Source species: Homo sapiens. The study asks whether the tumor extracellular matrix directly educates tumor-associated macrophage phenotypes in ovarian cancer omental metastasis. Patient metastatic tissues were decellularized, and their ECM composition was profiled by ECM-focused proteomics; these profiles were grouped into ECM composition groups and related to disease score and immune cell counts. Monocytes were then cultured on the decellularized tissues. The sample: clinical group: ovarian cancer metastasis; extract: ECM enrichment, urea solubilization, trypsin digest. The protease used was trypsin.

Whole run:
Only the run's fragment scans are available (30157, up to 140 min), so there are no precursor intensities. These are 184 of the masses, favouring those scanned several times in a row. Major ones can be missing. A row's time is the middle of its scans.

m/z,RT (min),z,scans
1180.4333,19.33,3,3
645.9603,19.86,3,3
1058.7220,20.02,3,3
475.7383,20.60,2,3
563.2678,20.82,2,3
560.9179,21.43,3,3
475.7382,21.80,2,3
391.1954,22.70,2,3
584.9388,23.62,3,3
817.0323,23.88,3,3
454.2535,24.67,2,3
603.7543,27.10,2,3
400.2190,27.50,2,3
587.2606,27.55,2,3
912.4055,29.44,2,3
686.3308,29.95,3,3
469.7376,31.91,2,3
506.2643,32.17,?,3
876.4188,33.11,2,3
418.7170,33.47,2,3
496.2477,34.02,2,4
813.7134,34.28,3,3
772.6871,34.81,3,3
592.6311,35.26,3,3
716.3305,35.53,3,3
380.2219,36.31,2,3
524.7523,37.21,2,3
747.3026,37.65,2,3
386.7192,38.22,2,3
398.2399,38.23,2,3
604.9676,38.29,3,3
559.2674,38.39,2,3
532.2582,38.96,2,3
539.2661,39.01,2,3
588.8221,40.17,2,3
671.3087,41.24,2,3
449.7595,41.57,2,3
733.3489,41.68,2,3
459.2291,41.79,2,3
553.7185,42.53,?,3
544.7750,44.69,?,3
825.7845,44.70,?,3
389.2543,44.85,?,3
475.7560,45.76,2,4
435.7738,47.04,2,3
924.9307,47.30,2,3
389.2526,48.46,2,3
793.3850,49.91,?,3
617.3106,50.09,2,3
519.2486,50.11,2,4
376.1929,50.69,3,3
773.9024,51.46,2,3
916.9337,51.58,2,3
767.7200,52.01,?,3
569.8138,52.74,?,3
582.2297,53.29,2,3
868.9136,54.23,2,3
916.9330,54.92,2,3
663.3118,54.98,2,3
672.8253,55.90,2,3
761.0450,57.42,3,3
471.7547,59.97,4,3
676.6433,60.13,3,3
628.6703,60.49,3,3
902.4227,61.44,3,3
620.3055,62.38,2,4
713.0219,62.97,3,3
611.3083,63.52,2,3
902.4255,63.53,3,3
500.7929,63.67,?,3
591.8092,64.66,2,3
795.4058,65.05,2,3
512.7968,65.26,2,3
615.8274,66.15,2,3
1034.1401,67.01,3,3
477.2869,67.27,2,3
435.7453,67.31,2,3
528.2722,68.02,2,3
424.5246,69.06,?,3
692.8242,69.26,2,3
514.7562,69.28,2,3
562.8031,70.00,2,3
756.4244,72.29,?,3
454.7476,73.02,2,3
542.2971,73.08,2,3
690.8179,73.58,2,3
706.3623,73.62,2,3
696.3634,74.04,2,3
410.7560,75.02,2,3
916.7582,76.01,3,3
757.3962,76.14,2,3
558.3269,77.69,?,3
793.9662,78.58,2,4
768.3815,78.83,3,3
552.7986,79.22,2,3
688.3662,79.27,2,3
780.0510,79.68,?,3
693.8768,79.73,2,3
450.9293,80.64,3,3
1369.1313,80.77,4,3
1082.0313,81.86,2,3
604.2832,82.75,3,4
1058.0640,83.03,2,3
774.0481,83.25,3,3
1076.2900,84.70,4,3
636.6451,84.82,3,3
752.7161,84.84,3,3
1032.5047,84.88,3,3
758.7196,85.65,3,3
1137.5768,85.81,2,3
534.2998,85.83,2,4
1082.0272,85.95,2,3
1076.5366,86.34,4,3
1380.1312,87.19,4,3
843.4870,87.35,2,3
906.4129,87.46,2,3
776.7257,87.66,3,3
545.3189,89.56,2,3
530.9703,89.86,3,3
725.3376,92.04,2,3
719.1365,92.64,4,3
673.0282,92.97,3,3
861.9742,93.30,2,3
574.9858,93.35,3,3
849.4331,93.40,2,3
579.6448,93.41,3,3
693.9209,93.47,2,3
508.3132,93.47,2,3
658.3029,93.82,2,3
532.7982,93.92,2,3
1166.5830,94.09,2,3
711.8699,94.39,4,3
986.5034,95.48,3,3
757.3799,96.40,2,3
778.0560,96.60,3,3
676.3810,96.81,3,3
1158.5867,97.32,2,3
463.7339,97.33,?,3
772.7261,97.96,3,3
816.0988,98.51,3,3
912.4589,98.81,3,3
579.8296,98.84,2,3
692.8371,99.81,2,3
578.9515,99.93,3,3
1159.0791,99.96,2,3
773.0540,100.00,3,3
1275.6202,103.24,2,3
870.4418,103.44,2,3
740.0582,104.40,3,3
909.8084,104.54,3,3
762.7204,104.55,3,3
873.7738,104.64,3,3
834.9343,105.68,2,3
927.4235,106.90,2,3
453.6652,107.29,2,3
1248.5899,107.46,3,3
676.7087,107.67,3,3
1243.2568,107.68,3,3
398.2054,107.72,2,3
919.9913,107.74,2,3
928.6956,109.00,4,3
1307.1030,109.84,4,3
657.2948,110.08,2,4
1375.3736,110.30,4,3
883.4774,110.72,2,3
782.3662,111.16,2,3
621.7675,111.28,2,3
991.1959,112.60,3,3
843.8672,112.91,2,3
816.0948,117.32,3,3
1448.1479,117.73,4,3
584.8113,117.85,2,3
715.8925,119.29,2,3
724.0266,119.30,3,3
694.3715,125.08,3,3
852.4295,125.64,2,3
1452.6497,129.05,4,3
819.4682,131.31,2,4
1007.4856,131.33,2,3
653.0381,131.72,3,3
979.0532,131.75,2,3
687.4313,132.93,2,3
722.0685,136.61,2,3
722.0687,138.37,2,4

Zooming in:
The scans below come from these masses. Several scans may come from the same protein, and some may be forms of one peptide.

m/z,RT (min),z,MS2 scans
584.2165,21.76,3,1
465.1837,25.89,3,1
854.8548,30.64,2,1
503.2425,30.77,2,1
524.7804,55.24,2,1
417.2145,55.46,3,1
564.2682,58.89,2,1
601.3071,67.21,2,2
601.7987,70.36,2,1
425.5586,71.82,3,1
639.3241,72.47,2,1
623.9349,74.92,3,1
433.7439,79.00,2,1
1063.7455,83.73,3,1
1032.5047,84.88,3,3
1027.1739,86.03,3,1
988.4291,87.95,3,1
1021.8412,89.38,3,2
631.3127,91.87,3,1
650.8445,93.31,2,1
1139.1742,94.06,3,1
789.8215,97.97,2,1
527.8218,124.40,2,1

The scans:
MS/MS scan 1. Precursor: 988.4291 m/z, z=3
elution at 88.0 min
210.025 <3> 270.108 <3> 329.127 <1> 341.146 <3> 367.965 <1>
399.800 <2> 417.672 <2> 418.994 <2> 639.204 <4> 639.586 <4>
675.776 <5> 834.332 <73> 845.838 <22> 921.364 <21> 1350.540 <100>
First choice: SLTDINELVC[Carbamidomethyl]GAPGDAPC[Carbamidomethyl]ATSPC[Carbamidomethyl]GGAGC[Carbamidomethyl]R
Conf.: weak
Also possible: none
Source protein: Laminin subunit beta-2 (LAMB2, P55268), if the peptide is right
Explained peaks: 270.108 internal-PGD, 329.127 internal-APC[Carbamidomethyl], 341.146 internal-APGD, 417.672 y8++, 675.776 y13++, 834.332 y8, 845.838 y17++, 921.364 y9, 1350.540 y13

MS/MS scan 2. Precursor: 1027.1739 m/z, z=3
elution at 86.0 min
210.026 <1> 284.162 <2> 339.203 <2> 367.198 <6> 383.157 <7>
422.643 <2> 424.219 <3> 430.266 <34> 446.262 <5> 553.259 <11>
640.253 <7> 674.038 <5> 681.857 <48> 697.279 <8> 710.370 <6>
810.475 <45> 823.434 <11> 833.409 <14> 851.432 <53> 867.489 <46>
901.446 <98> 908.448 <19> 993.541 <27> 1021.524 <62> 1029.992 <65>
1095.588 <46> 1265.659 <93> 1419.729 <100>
First choice: GIP[Oxidation]GPVGEQGLP[Oxidation]GSP[Oxidation]GPDGPP[Oxidation]GPMGPP[Oxidation]GLP[Oxidation]GLK
Conf.: very weak
Also possible: none
Source protein: Collagen alpha-1(V) chain (COL5A1, P20908), if the peptide is right
Explained peaks: 284.162 b3, 367.198 internal-P[Oxidation]GPV, 383.157 internal-P[Oxidation]GPD, 424.219 internal-P[Oxidation]GPVG, 430.266 y4, 553.259 internal-P[Oxidation]GPVGE, 681.857 y14++, 710.370 y15++, 810.475 y8, 823.434 a9, 833.409 b9-H2O, 851.432 b9, 867.489 y9, 901.446 y19++, 908.448 b10, 993.541 a11, 1021.524 b11, 1029.992 y22++, 1095.588 y11, 1265.659 y13, 1419.729 y15

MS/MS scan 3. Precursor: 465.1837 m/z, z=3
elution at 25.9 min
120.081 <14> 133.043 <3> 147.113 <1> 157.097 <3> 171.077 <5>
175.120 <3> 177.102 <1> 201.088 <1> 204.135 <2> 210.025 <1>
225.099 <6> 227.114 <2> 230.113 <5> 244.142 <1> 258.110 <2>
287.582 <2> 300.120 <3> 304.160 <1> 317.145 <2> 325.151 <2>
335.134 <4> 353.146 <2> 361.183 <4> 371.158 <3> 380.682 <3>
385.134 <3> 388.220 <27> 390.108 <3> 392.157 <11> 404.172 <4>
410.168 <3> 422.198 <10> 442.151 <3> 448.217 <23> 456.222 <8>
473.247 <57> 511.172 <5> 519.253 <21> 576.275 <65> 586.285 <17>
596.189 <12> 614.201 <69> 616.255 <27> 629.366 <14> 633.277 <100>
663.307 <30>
First choice: HSC[Carbamidomethyl]GDGFC[Carbamidomethyl]SRPN
Conf.: very strong
Also possible: none
Source protein: Fibrillin-1 (FBN1, P35555)
Explained peaks: 120.081 immonium F, 133.043 immonium C(cam), 225.099 b2, 230.113 y2, 244.142 internal-SR, 317.145 y5++, 385.134 b3, 390.108 internal-C[Carbamidomethyl]GDG, 404.172 internal-C[Carbamidomethyl]SR, 442.151 b4, 456.222 y4-NH3, 473.247 y4, 596.189 b6-H2O, 614.201 b6, 616.255 y5-NH3, 633.277 y5

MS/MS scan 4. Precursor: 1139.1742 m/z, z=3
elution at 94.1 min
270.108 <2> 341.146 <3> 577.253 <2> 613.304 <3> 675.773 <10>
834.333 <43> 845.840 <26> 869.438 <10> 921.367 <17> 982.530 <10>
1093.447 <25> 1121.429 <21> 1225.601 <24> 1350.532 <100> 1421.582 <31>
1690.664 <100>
First choice: THTLSLTDINELVC[Carbamidomethyl]GAPGDAPC[Carbamidomethyl]ATSPC[Carbamidomethyl]GGAGC[Carbamidomethyl]R
Conf.: strong
Also possible: none
Source protein: Laminin subunit beta-2 (LAMB2, P55268)
Explained peaks: 270.108 internal-PGD, 341.146 internal-APGD, 577.253 y6, 613.304 b11++, 675.773 y13++, 834.333 y8, 845.840 y17++, 869.438 b8, 921.367 y9, 982.530 b9, 1093.447 y11, 1225.601 b11, 1350.532 y13, 1421.582 y14, 1690.664 y17

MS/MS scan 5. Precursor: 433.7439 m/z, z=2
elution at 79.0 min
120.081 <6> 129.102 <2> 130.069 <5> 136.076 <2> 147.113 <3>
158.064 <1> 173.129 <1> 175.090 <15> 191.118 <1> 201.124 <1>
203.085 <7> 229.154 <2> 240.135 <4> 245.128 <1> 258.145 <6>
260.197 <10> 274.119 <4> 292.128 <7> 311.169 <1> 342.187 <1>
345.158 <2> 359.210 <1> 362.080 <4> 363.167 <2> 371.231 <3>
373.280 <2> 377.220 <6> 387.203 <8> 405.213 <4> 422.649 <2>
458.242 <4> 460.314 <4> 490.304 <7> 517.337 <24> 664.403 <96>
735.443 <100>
First choice: MAFGSLLK
Conf.: very strong
Also possible: none
Source protein: 2-oxoglutarate dehydrogenase complex component E1 (OGDH, Q02218) (or a close relative)
Explained peaks: 120.081 immonium F, 129.102 y1-H2O, 147.113 y1, 173.129 internal-SL-CO, 175.090 a2, 201.124 internal-SL, 203.085 b2, 240.135 internal-GSL-H2O, 258.145 internal-GSL, 260.197 y2, 274.119 internal-FGS-H2O, 292.128 internal-FGS, 363.167 internal-AFGS, 371.231 internal-GSLL, 373.280 y3, 405.213 internal-FGSL, 460.314 y4, 517.337 y5, 664.403 y6, 735.443 y7

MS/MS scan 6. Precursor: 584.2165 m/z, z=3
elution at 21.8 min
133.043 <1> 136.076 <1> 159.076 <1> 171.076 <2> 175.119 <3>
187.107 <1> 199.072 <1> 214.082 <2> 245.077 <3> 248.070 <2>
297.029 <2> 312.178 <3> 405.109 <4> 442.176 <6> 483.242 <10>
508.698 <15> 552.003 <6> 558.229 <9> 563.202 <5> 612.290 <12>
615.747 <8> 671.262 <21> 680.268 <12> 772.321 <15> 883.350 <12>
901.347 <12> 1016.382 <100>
First choice: GSSC[Carbamidomethyl]EDVDEC[Carbamidomethyl]EGNHR
Conf.: very strong
Also possible: none
Source protein: Fibrillin-1 (FBN1, P35555)
Explained peaks: 133.043 immonium C(cam), 175.119 y1, 214.082 b3-H2O, 245.077 internal-ED, 248.070 internal-SC[Carbamidomethyl], 312.178 y2, 405.109 internal-C[Carbamidomethyl]ED, 442.176 y7-H2O++, 483.242 y4, 508.698 y8++, 558.229 y9++, 612.290 y5, 615.747 y10++, 671.262 y11-H2O++, 680.268 y11++, 772.321 y6, 883.350 y7-H2O, 901.347 y7, 1016.382 y8

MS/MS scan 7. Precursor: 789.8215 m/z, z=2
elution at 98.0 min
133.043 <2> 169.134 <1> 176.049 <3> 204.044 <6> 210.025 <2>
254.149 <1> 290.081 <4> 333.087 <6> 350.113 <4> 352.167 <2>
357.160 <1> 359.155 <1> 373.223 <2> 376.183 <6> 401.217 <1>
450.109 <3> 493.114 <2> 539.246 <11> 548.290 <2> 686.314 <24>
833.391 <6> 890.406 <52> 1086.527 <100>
First choice: [Carbamyl]-C[Carbamidomethyl]EC[Carbamidomethyl]PVGFFYNDK
Conf.: strong
Also possible: none
Source protein: Fibrillin-1 (FBN1, P35555)
Explained peaks: 133.043 immonium C(cam), 176.049 a1, 204.044 b1, 254.149 internal-PVG, 290.081 internal-EC[Carbamidomethyl], 333.087 b2, 352.167 internal-GFF, 357.160 internal-C[Carbamidomethyl]PV, 359.155 y3-NH3, 376.183 y3, 401.217 internal-PVGF, 493.114 b3, 539.246 y4, 548.290 internal-PVGFF, 686.314 y5, 890.406 y7, 1086.527 y9

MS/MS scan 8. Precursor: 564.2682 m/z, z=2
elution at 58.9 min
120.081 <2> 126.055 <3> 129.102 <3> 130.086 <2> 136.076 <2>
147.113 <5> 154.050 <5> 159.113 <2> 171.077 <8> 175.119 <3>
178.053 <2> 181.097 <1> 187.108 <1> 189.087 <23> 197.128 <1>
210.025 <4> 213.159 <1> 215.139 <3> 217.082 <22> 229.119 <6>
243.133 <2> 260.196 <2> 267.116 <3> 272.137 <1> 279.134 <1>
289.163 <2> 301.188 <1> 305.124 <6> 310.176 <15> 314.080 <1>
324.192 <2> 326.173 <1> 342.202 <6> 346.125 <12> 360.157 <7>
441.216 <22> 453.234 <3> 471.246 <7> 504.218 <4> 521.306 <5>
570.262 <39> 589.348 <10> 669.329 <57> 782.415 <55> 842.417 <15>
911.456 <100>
First choice: SEEIVEMYK
Conf.: very strong
Also possible: none
Source protein: Myosin-9 (MYH9, P35579)
Explained peaks: 129.102 y1-H2O, 130.086 y1-NH3, 136.076 immonium Y, 147.113 y1, 189.087 a2, 213.159 internal-IV, 215.139 internal-EI-CO, 217.082 b2, 229.119 internal-VE, 243.133 internal-EI, 310.176 y2, 324.192 internal-EIV-H2O, 342.202 internal-EIV, 346.125 b3, 360.157 internal-VEM, 441.216 y3, 471.246 internal-EEIV, 570.262 y4, 669.329 y5, 782.415 y6, 911.456 y7

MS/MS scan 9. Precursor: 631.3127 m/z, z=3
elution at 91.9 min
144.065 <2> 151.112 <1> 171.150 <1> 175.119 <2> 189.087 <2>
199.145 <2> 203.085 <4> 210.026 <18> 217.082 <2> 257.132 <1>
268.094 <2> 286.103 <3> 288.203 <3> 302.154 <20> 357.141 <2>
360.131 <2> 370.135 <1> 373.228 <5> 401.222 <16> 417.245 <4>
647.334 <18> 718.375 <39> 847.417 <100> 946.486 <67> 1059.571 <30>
First choice: N[Deamidated]TSAASTAQLVEATEELR
Conf.: strong
Also possible: none
Source protein: Laminin subunit beta-2 (LAMB2, P55268)
Explained peaks: 175.119 y1, 189.087 a2, 217.082 b2, 286.103 b3-H2O, 288.203 y2, 357.141 b4-H2O, 417.245 y3, 647.334 y5, 718.375 y6, 847.417 y7, 946.486 y8, 1059.571 y9

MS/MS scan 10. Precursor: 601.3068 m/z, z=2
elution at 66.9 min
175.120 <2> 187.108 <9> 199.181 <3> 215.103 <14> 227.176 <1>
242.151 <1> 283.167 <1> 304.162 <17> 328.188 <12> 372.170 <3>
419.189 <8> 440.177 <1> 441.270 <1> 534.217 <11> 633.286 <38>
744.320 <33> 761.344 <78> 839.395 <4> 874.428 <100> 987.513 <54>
First choice: DVLLQVDDER
Conf.: very strong
Also possible: none
Source protein: Myosin-9 (MYH9, P35579)
Explained peaks: 175.120 y1, 187.108 a2, 199.181 internal-LL-CO, 215.103 b2, 227.176 internal-LL, 242.151 internal-LQ, 304.162 y2, 328.188 b3, 372.170 y6-H2O++, 419.189 y3, 441.270 b4, 534.217 y4, 633.286 y5, 744.320 y6-NH3, 761.344 y6, 874.428 y7, 987.513 y8

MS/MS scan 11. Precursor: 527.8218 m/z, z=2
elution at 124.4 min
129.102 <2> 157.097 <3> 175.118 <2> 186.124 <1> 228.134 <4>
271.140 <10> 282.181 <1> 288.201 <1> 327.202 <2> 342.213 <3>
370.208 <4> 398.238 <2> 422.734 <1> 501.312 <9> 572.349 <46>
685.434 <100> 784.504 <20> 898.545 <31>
First choice: [Carbamyl]-LNVLANVIR
Conf.: strong
Also possible: none
Source protein: 2-oxoglutarate dehydrogenase complex component E1 (OGDH, Q02218) (or a close relative)
Explained peaks: 129.102 a1, 157.097 b1, 175.118 y1, 271.140 b2, 288.201 y2, 327.202 internal-NVL, 342.213 a3, 370.208 b3, 398.238 internal-NVLA, 501.312 y4, 572.349 y5, 685.434 y6, 784.504 y7, 898.545 y8

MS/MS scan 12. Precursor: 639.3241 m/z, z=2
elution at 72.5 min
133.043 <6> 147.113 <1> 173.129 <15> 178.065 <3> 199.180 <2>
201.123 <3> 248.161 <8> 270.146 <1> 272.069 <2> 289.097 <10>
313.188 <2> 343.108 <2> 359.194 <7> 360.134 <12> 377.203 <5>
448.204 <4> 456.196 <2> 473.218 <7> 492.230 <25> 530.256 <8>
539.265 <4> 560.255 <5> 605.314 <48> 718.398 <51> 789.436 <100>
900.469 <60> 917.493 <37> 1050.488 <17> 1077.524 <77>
First choice: SLC[Carbamidomethyl]QAILDETK
Conf.: very strong
Also possible: none
Source protein: Annexin A1 (ANXA1, P04083)
Explained peaks: 133.043 immonium C(cam), 147.113 y1, 173.129 a2, 201.123 b2, 248.161 y2, 289.097 internal-C[Carbamidomethyl]Q, 313.188 internal-QAI, 359.194 y3-H2O, 360.134 internal-C[Carbamidomethyl]QA, 377.203 y3, 473.218 internal-LC[Carbamidomethyl]QA, 492.230 y4, 530.256 y9-H2O++, 539.265 y9++, 560.255 b5, 605.314 y5, 718.398 y6, 789.436 y7, 900.469 y8-NH3, 917.493 y8, 1077.524 y9

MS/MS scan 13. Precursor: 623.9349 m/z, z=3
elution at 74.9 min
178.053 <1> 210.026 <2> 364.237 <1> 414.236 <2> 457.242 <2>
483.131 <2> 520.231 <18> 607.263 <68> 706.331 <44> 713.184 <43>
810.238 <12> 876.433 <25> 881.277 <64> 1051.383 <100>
First choice: C[Pyro-carbamidomethyl]DSHDDPALGLVSGQC[Carbamidomethyl]R
Conf.: moderate
Also possible: none
Source protein: Laminin subunit beta-2 (LAMB2, P55268), if the peptide is right
Explained peaks: 483.131 b4, 520.231 y4, 607.263 y5, 706.331 y6, 713.184 b6, 810.238 b7, 876.433 y8, 881.277 b8, 1051.383 b10

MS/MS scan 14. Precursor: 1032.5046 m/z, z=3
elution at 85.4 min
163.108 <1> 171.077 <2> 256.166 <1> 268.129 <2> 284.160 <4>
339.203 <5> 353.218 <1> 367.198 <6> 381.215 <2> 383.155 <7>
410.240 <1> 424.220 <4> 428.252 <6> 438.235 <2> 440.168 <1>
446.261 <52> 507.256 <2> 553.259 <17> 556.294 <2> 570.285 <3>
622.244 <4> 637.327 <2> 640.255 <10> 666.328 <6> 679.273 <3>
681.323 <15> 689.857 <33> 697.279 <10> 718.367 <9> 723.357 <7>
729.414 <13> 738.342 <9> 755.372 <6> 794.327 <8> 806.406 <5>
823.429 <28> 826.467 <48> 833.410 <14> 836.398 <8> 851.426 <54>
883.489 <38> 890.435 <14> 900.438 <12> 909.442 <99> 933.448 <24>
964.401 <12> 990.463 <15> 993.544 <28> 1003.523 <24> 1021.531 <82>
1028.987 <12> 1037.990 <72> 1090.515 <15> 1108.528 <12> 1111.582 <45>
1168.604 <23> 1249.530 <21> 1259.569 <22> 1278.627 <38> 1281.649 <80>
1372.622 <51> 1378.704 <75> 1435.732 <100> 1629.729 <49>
First choice: GIP[Oxidation]GPVGEQGLP[Oxidation]GSP[Oxidation]GPDGPP[Oxidation]GPM[Oxidation]GP[Oxidation]P[Oxidation]GLPGLK
Conf.: very weak
Also possible: GIP[Oxidation]GPVGEQGLP[Oxidation]GSP[Oxidation]GPDGPP[Oxidation]GPM[Oxidation]GP[Oxidation]PGLP[Oxidation]GLK (very weak); GIP[Oxidation]GPVGEQGLP[Oxidation]GSP[Oxidation]GPDGPP[Oxidation]GP[Oxidation]M[Oxidation]GPP[Oxidation]GLPGLK (very weak); GIP[Oxidation]GPVGEQGLP[Oxidation]GSP[Oxidation]GPDGPP[Oxidation]GP[Oxidation]M[Oxidation]GPPGLP[Oxidation]GLK (very weak)
Source protein: Collagen alpha-1(V) chain (COL5A1, P20908), if the peptide is right
Explained peaks, taking the likeliest candidate: 171.077 internal-P[Oxidation]G, 256.166 a3, 268.129 internal-P[Oxidation]GP, 284.160 b3, 367.198 internal-P[Oxidation]GPV, 381.215 internal-IP[Oxidation]GP, 383.155 internal-P[Oxidation]GPD, 410.240 a5, 424.220 internal-P[Oxidation]GPVG, 438.235 b5, 553.259 internal-P[Oxidation]GPVGE, 556.294 y11++, 689.857 y14++, 718.367 y15++, 823.429 a9, 833.410 b9-H2O, 851.426 b9, 890.435 b10-H2O, 900.438 y19-H2O++, 909.442 y19++, 1003.523 b11-H2O, 1021.531 b11, 1028.987 y22-H2O++, 1037.990 y22++, 1111.582 y11, 1168.604 y12, 1278.627 b14, 1281.649 y13, 1378.704 y14, 1435.732 y15

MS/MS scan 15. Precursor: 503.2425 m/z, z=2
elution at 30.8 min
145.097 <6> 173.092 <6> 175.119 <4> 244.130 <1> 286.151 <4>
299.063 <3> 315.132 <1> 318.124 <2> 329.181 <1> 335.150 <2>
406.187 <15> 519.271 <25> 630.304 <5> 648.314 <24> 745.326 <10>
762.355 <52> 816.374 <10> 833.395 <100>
First choice: TAANELAC[Carbamidomethyl]R
Conf.: very strong
Also possible: none
Source protein: Perilipin-1 (PLIN1, O60240)
Explained peaks: 145.097 a2, 173.092 b2, 175.119 y1, 244.130 b3, 315.132 internal-ANE, 318.124 y2-NH3, 335.150 y2, 406.187 y3, 519.271 y4, 630.304 y5-H2O, 648.314 y5, 745.326 y6-NH3, 762.355 y6, 816.374 y7-NH3, 833.395 y7

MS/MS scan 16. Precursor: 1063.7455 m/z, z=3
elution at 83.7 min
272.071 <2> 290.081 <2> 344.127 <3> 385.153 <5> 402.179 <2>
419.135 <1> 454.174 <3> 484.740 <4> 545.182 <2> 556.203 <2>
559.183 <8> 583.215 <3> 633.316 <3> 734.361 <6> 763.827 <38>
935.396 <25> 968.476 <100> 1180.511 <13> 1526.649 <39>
First choice: C[Carbamidomethyl]Q[Ammonia-loss]LC[Carbamidomethyl]EC[Carbamidomethyl]SGNIDPMDPDAC[Carbamidomethyl]DPHTGQC[Carbamidomethyl]LR
Conf.: very weak
Also possible: C[Carbamidomethyl]QLC[Carbamidomethyl]EC[Carbamidomethyl]SGN[Ammonia-loss]IDPMDPDAC[Carbamidomethyl]DPHTGQC[Carbamidomethyl]LR (very weak)
Source protein: Laminin subunit beta-2 (LAMB2, P55268), if the peptide is right
Explained peaks, taking the likeliest candidate: 272.071 b2, 290.081 internal-C[Carbamidomethyl]E, 344.127 internal-DPM, 385.153 b3, 402.179 internal-QC[Carbamidomethyl]L, 419.135 internal-C[Carbamidomethyl]SGN, 484.740 y8++, 545.182 b4, 556.203 internal-PMDPD, 559.183 internal-PDAC[Carbamidomethyl]D, 633.316 y5, 734.361 y6, 763.827 y13++, 935.396 y16++, 968.476 y8, 1526.649 y13

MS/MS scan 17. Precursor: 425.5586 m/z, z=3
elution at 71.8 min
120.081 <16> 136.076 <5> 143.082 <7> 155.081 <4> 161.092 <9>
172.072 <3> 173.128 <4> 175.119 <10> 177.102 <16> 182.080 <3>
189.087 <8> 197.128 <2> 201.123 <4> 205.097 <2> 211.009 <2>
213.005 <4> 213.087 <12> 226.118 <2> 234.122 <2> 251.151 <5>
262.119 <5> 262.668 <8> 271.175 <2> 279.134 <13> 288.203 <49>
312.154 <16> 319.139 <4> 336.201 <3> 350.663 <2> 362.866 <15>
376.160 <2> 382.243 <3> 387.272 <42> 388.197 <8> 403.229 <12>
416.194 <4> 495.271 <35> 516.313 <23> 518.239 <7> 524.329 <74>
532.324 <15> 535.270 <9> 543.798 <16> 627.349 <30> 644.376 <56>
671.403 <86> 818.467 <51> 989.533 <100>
First choice: STPGNFFHVLR
Conf.: very strong
Also possible: none
Source protein: 2-oxoglutarate dehydrogenase complex component E1 (OGDH, Q02218)
Explained peaks: 120.081 immonium F, 155.081 internal-PG, 161.092 a2, 172.072 internal-GN, 175.119 y1, 189.087 b2, 234.122 internal-NF-CO, 262.119 internal-NF, 262.668 y4++, 271.175 y2-NH3, 288.203 y2, 319.139 internal-GNF, 336.201 y5++, 362.866 y9+++, 387.272 y3, 416.194 internal-PGNF, 495.271 y8++, 524.329 y4, 543.798 y9++, 671.403 y5, 818.467 y6, 989.533 y8

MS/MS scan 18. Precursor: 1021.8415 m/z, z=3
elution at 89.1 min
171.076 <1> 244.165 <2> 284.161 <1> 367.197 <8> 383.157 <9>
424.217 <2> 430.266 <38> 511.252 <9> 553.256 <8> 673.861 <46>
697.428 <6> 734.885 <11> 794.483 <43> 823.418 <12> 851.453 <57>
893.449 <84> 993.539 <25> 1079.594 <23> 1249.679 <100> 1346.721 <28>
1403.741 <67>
First choice: GIP[Oxidation]GPVGEQGLP[Oxidation]GSP[Oxidation]GPDGPP[Oxidation]GPMGPPGLP[Oxidation]GLK
Conf.: very weak
Also possible: none
Source protein: Collagen alpha-1(V) chain (COL5A1, P20908), if the peptide is right
Explained peaks: 171.076 internal-P[Oxidation]G, 284.161 b3, 367.197 internal-P[Oxidation]GPV, 383.157 internal-P[Oxidation]GPD, 430.266 y4, 511.252 internal-PVGEQ, 673.861 y14++, 697.428 y7, 794.483 y8, 893.449 y19++, 1079.594 y11, 1249.679 y13, 1346.721 y14, 1403.741 y15

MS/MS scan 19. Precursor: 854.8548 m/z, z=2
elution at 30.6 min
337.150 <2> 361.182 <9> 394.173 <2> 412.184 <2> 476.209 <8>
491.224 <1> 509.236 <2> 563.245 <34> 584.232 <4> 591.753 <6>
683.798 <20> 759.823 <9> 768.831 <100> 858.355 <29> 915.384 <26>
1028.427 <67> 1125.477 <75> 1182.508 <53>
First choice: GDP[Oxidation]GPSGPP[Oxidation]GPP[Oxidation]GDDGER
Conf.: moderate
Also possible: none
Source protein: Collagen alpha-1(V) chain (COL5A1, P20908), if the peptide is right
Explained peaks: 361.182 y3, 412.184 internal-P[Oxidation]GPSG, 476.209 y4, 509.236 internal-P[Oxidation]GPSGP, 563.245 y11++, 584.232 b7, 591.753 y12++, 683.798 y14++, 759.823 y16-H2O++, 768.831 y16++, 858.355 y8, 915.384 y9, 1028.427 y10, 1125.477 y11, 1182.508 y12

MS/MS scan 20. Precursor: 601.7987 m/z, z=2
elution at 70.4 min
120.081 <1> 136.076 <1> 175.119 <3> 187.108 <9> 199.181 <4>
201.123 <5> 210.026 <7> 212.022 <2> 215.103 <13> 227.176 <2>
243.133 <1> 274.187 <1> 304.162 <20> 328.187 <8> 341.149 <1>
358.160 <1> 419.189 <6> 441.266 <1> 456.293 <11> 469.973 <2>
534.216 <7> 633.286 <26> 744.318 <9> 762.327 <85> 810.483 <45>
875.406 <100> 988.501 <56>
Compared with scan 10, the neutral mass is about 0.98 Da heavier. The peaks in common include scan 10's b2, b3, y1, y2, y3, y4 and y5. Shifted by that mass: that scan's y6 to 762.327, y7 to 875.406, y8 to 988.501.
First choice: DVLLQ[Deamidated]VDDER
Conf.: very strong
Also possible: none
Source protein: Myosin-9 (MYH9, P35579)
Explained peaks: 175.119 y1, 187.108 a2, 199.181 internal-LL-CO, 215.103 b2, 227.176 internal-LL, 243.133 internal-LQ[Deamidated], 304.162 y2, 328.187 b3, 419.189 y3, 534.216 y4, 633.286 y5, 744.318 y6-H2O, 762.327 y6, 875.406 y7, 988.501 y8

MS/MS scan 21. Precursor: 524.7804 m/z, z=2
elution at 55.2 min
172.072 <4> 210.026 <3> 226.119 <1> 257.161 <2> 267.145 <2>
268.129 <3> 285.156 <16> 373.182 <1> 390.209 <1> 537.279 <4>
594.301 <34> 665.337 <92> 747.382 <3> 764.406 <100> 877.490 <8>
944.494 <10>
First choice: NGLVAGFQSR
Conf.: very strong
Also possible: none
Source protein: Dermatopontin (DPT, Q07507)
Explained peaks: 172.072 b2, 257.161 a3, 267.145 b3-H2O, 268.129 b3-NH3, 285.156 b3, 373.182 y3-NH3, 390.209 y3, 537.279 y4, 594.301 y5, 665.337 y6, 747.382 y7-NH3, 764.406 y7, 877.490 y8

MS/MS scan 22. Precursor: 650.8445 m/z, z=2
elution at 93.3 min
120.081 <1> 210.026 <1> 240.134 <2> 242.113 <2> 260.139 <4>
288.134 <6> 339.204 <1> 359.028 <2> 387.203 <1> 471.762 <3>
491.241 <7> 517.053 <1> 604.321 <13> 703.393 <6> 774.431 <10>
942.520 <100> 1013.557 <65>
First choice: TWAPAAVLGMAGR
Conf.: very strong
Also possible: none
Source protein: Perilipin-1 (PLIN1, O60240)
Explained peaks: 240.134 internal-APA, 260.139 a2, 288.134 b2, 339.204 internal-PAAV, 471.762 y10++, 491.241 y5, 604.321 y6, 703.393 y7, 774.431 y8, 942.520 y10, 1013.557 y11

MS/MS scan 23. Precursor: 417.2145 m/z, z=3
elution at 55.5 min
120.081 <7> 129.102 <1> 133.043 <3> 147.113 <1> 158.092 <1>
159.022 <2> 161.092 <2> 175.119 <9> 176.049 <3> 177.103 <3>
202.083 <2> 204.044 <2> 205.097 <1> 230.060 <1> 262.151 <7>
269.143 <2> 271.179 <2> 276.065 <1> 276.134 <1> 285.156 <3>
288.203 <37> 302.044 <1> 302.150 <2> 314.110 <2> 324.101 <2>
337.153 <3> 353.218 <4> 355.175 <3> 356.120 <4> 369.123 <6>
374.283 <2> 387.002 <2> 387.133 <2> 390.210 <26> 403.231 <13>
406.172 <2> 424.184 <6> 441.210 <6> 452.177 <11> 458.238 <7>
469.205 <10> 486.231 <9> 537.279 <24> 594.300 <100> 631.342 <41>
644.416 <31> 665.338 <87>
Compared with scan 21, this peptide measures about 201.08 Da heavier. Shared peaks include that scan's y3, y4, y5 and y6. Shifted by that mass: scan 21's b3 to 486.231 (b5 here).
First choice: SNNGLVAGFQSR
Conf.: very strong
Also possible: none
Source protein: Dermatopontin (DPT, Q07507)
Explained peaks: 120.081 immonium F, 158.092 y1-NH3, 175.119 y1, 177.103 internal-GF-CO, 202.083 b2, 205.097 internal-GF, 262.151 y2, 269.143 y4++, 276.134 internal-FQ, 285.156 internal-NGL, 356.120 b4-NH3, 390.210 y3, 458.238 a5, 469.205 b5-NH3, 486.231 b5, 537.279 y4, 594.300 y5, 665.338 y6

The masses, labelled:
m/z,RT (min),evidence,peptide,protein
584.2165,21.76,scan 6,GSSC[Carbamidomethyl]EDVDEC[Carbamidomethyl]EGNHR,FBN1
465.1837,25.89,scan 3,HSC[Carbamidomethyl]GDGFC[Carbamidomethyl]SRPN,FBN1
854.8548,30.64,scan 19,GDP[Oxidation]GPSGPP[Oxidation]GPP[Oxidation]GDDGER (uncertain),"COL5A1, if the peptide is right"
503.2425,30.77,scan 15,TAANELAC[Carbamidomethyl]R,PLIN1
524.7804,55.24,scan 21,NGLVAGFQSR,DPT
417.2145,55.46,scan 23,SNNGLVAGFQSR,DPT
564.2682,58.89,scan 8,SEEIVEMYK,MYH9
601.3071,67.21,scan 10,DVLLQVDDER,MYH9
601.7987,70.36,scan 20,DVLLQ[Deamidated]VDDER,MYH9
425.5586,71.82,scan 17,STPGNFFHVLR,OGDH
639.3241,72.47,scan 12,SLC[Carbamidomethyl]QAILDETK,ANXA1
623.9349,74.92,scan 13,C[Pyro-carbamidomethyl]DSHDDPALGLVSGQC[Carbamidomethyl]R (uncertain),"LAMB2, if the peptide is right"
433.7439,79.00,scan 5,MAFGSLLK,OGDH (or a close relative)
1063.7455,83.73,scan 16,C[Carbamidomethyl]Q[Ammonia-loss]LC[Carbamidomethyl]EC[Carbamidomethyl]SGNIDPMDPDAC[Carbamidomethyl]DPHTGQC[Carbamidomethyl]LR (only a guess),"LAMB2, if the peptide is right"
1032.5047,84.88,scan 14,GIP[Oxidation]GPVGEQGLP[Oxidation]GSP[Oxidation]GPDGPP[Oxidation]GPM[Oxidation]GP[Oxidation]P[Oxidation]GLPGLK (only a guess),"COL5A1, if the peptide is right"
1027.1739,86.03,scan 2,GIP[Oxidation]GPVGEQGLP[Oxidation]GSP[Oxidation]GPDGPP[Oxidation]GPMGPP[Oxidation]GLP[Oxidation]GLK (only a guess),"COL5A1, if the peptide is right"
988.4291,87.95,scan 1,SLTDINELVC[Carbamidomethyl]GAPGDAPC[Carbamidomethyl]ATSPC[Carbamidomethyl]GGAGC[Carbamidomethyl]R (uncertain),"LAMB2, if the peptide is right"
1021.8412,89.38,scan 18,GIP[Oxidation]GPVGEQGLP[Oxidation]GSP[Oxidation]GPDGPP[Oxidation]GPMGPPGLP[Oxidation]GLK (only a guess),"COL5A1, if the peptide is right"
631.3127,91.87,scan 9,N[Deamidated]TSAASTAQLVEATEELR,LAMB2
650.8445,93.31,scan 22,TWAPAAVLGMAGR,PLIN1
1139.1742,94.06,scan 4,THTLSLTDINELVC[Carbamidomethyl]GAPGDAPC[Carbamidomethyl]ATSPC[Carbamidomethyl]GGAGC[Carbamidomethyl]R,LAMB2
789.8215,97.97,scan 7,[Carbamyl]-C[Carbamidomethyl]EC[Carbamidomethyl]PVGFFYNDK,FBN1
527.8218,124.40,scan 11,[Carbamyl]-LNVLANVIR,OGDH (or a close relative)

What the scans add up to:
- Scans 3, 6 and 7: 3 peptides of Fibrillin-1 (FBN1, P35555). These scans cover residues 87-98, 1791-1802 and 2562-2576 of its 2871 residues.
- Scans 4 and 9: 2 peptides of Laminin subunit beta-2 (LAMB2, P55268). These scans cover residues 1249-1266 and 1397-1429 of its 1798 residues. Scans 1, 13 and 16 may belong here too.
- Scans 5, 11 and 17: 3 peptides of 2-oxoglutarate dehydrogenase complex component E1 (OGDH, Q02218). These scans cover residues 315-323, 659-666 and 833-843 of its 1023 residues. 2 of the peptides could also come from a close relative.
- Scans 8, 10 and 20: 2 peptides of Myosin-9 (MYH9, P35579). These scans cover residues 131-139 and 1846-1855 of its 1960 residues.
- Scans 15 and 22: 2 peptides of Perilipin-1 (PLIN1, O60240). These scans cover residues 85-93 and 351-363 of its 522 residues.
- Scans 21 and 23: 2 peptides of Dermatopontin (DPT, Q07507). These scans cover residues 107-118 of its 201 residues.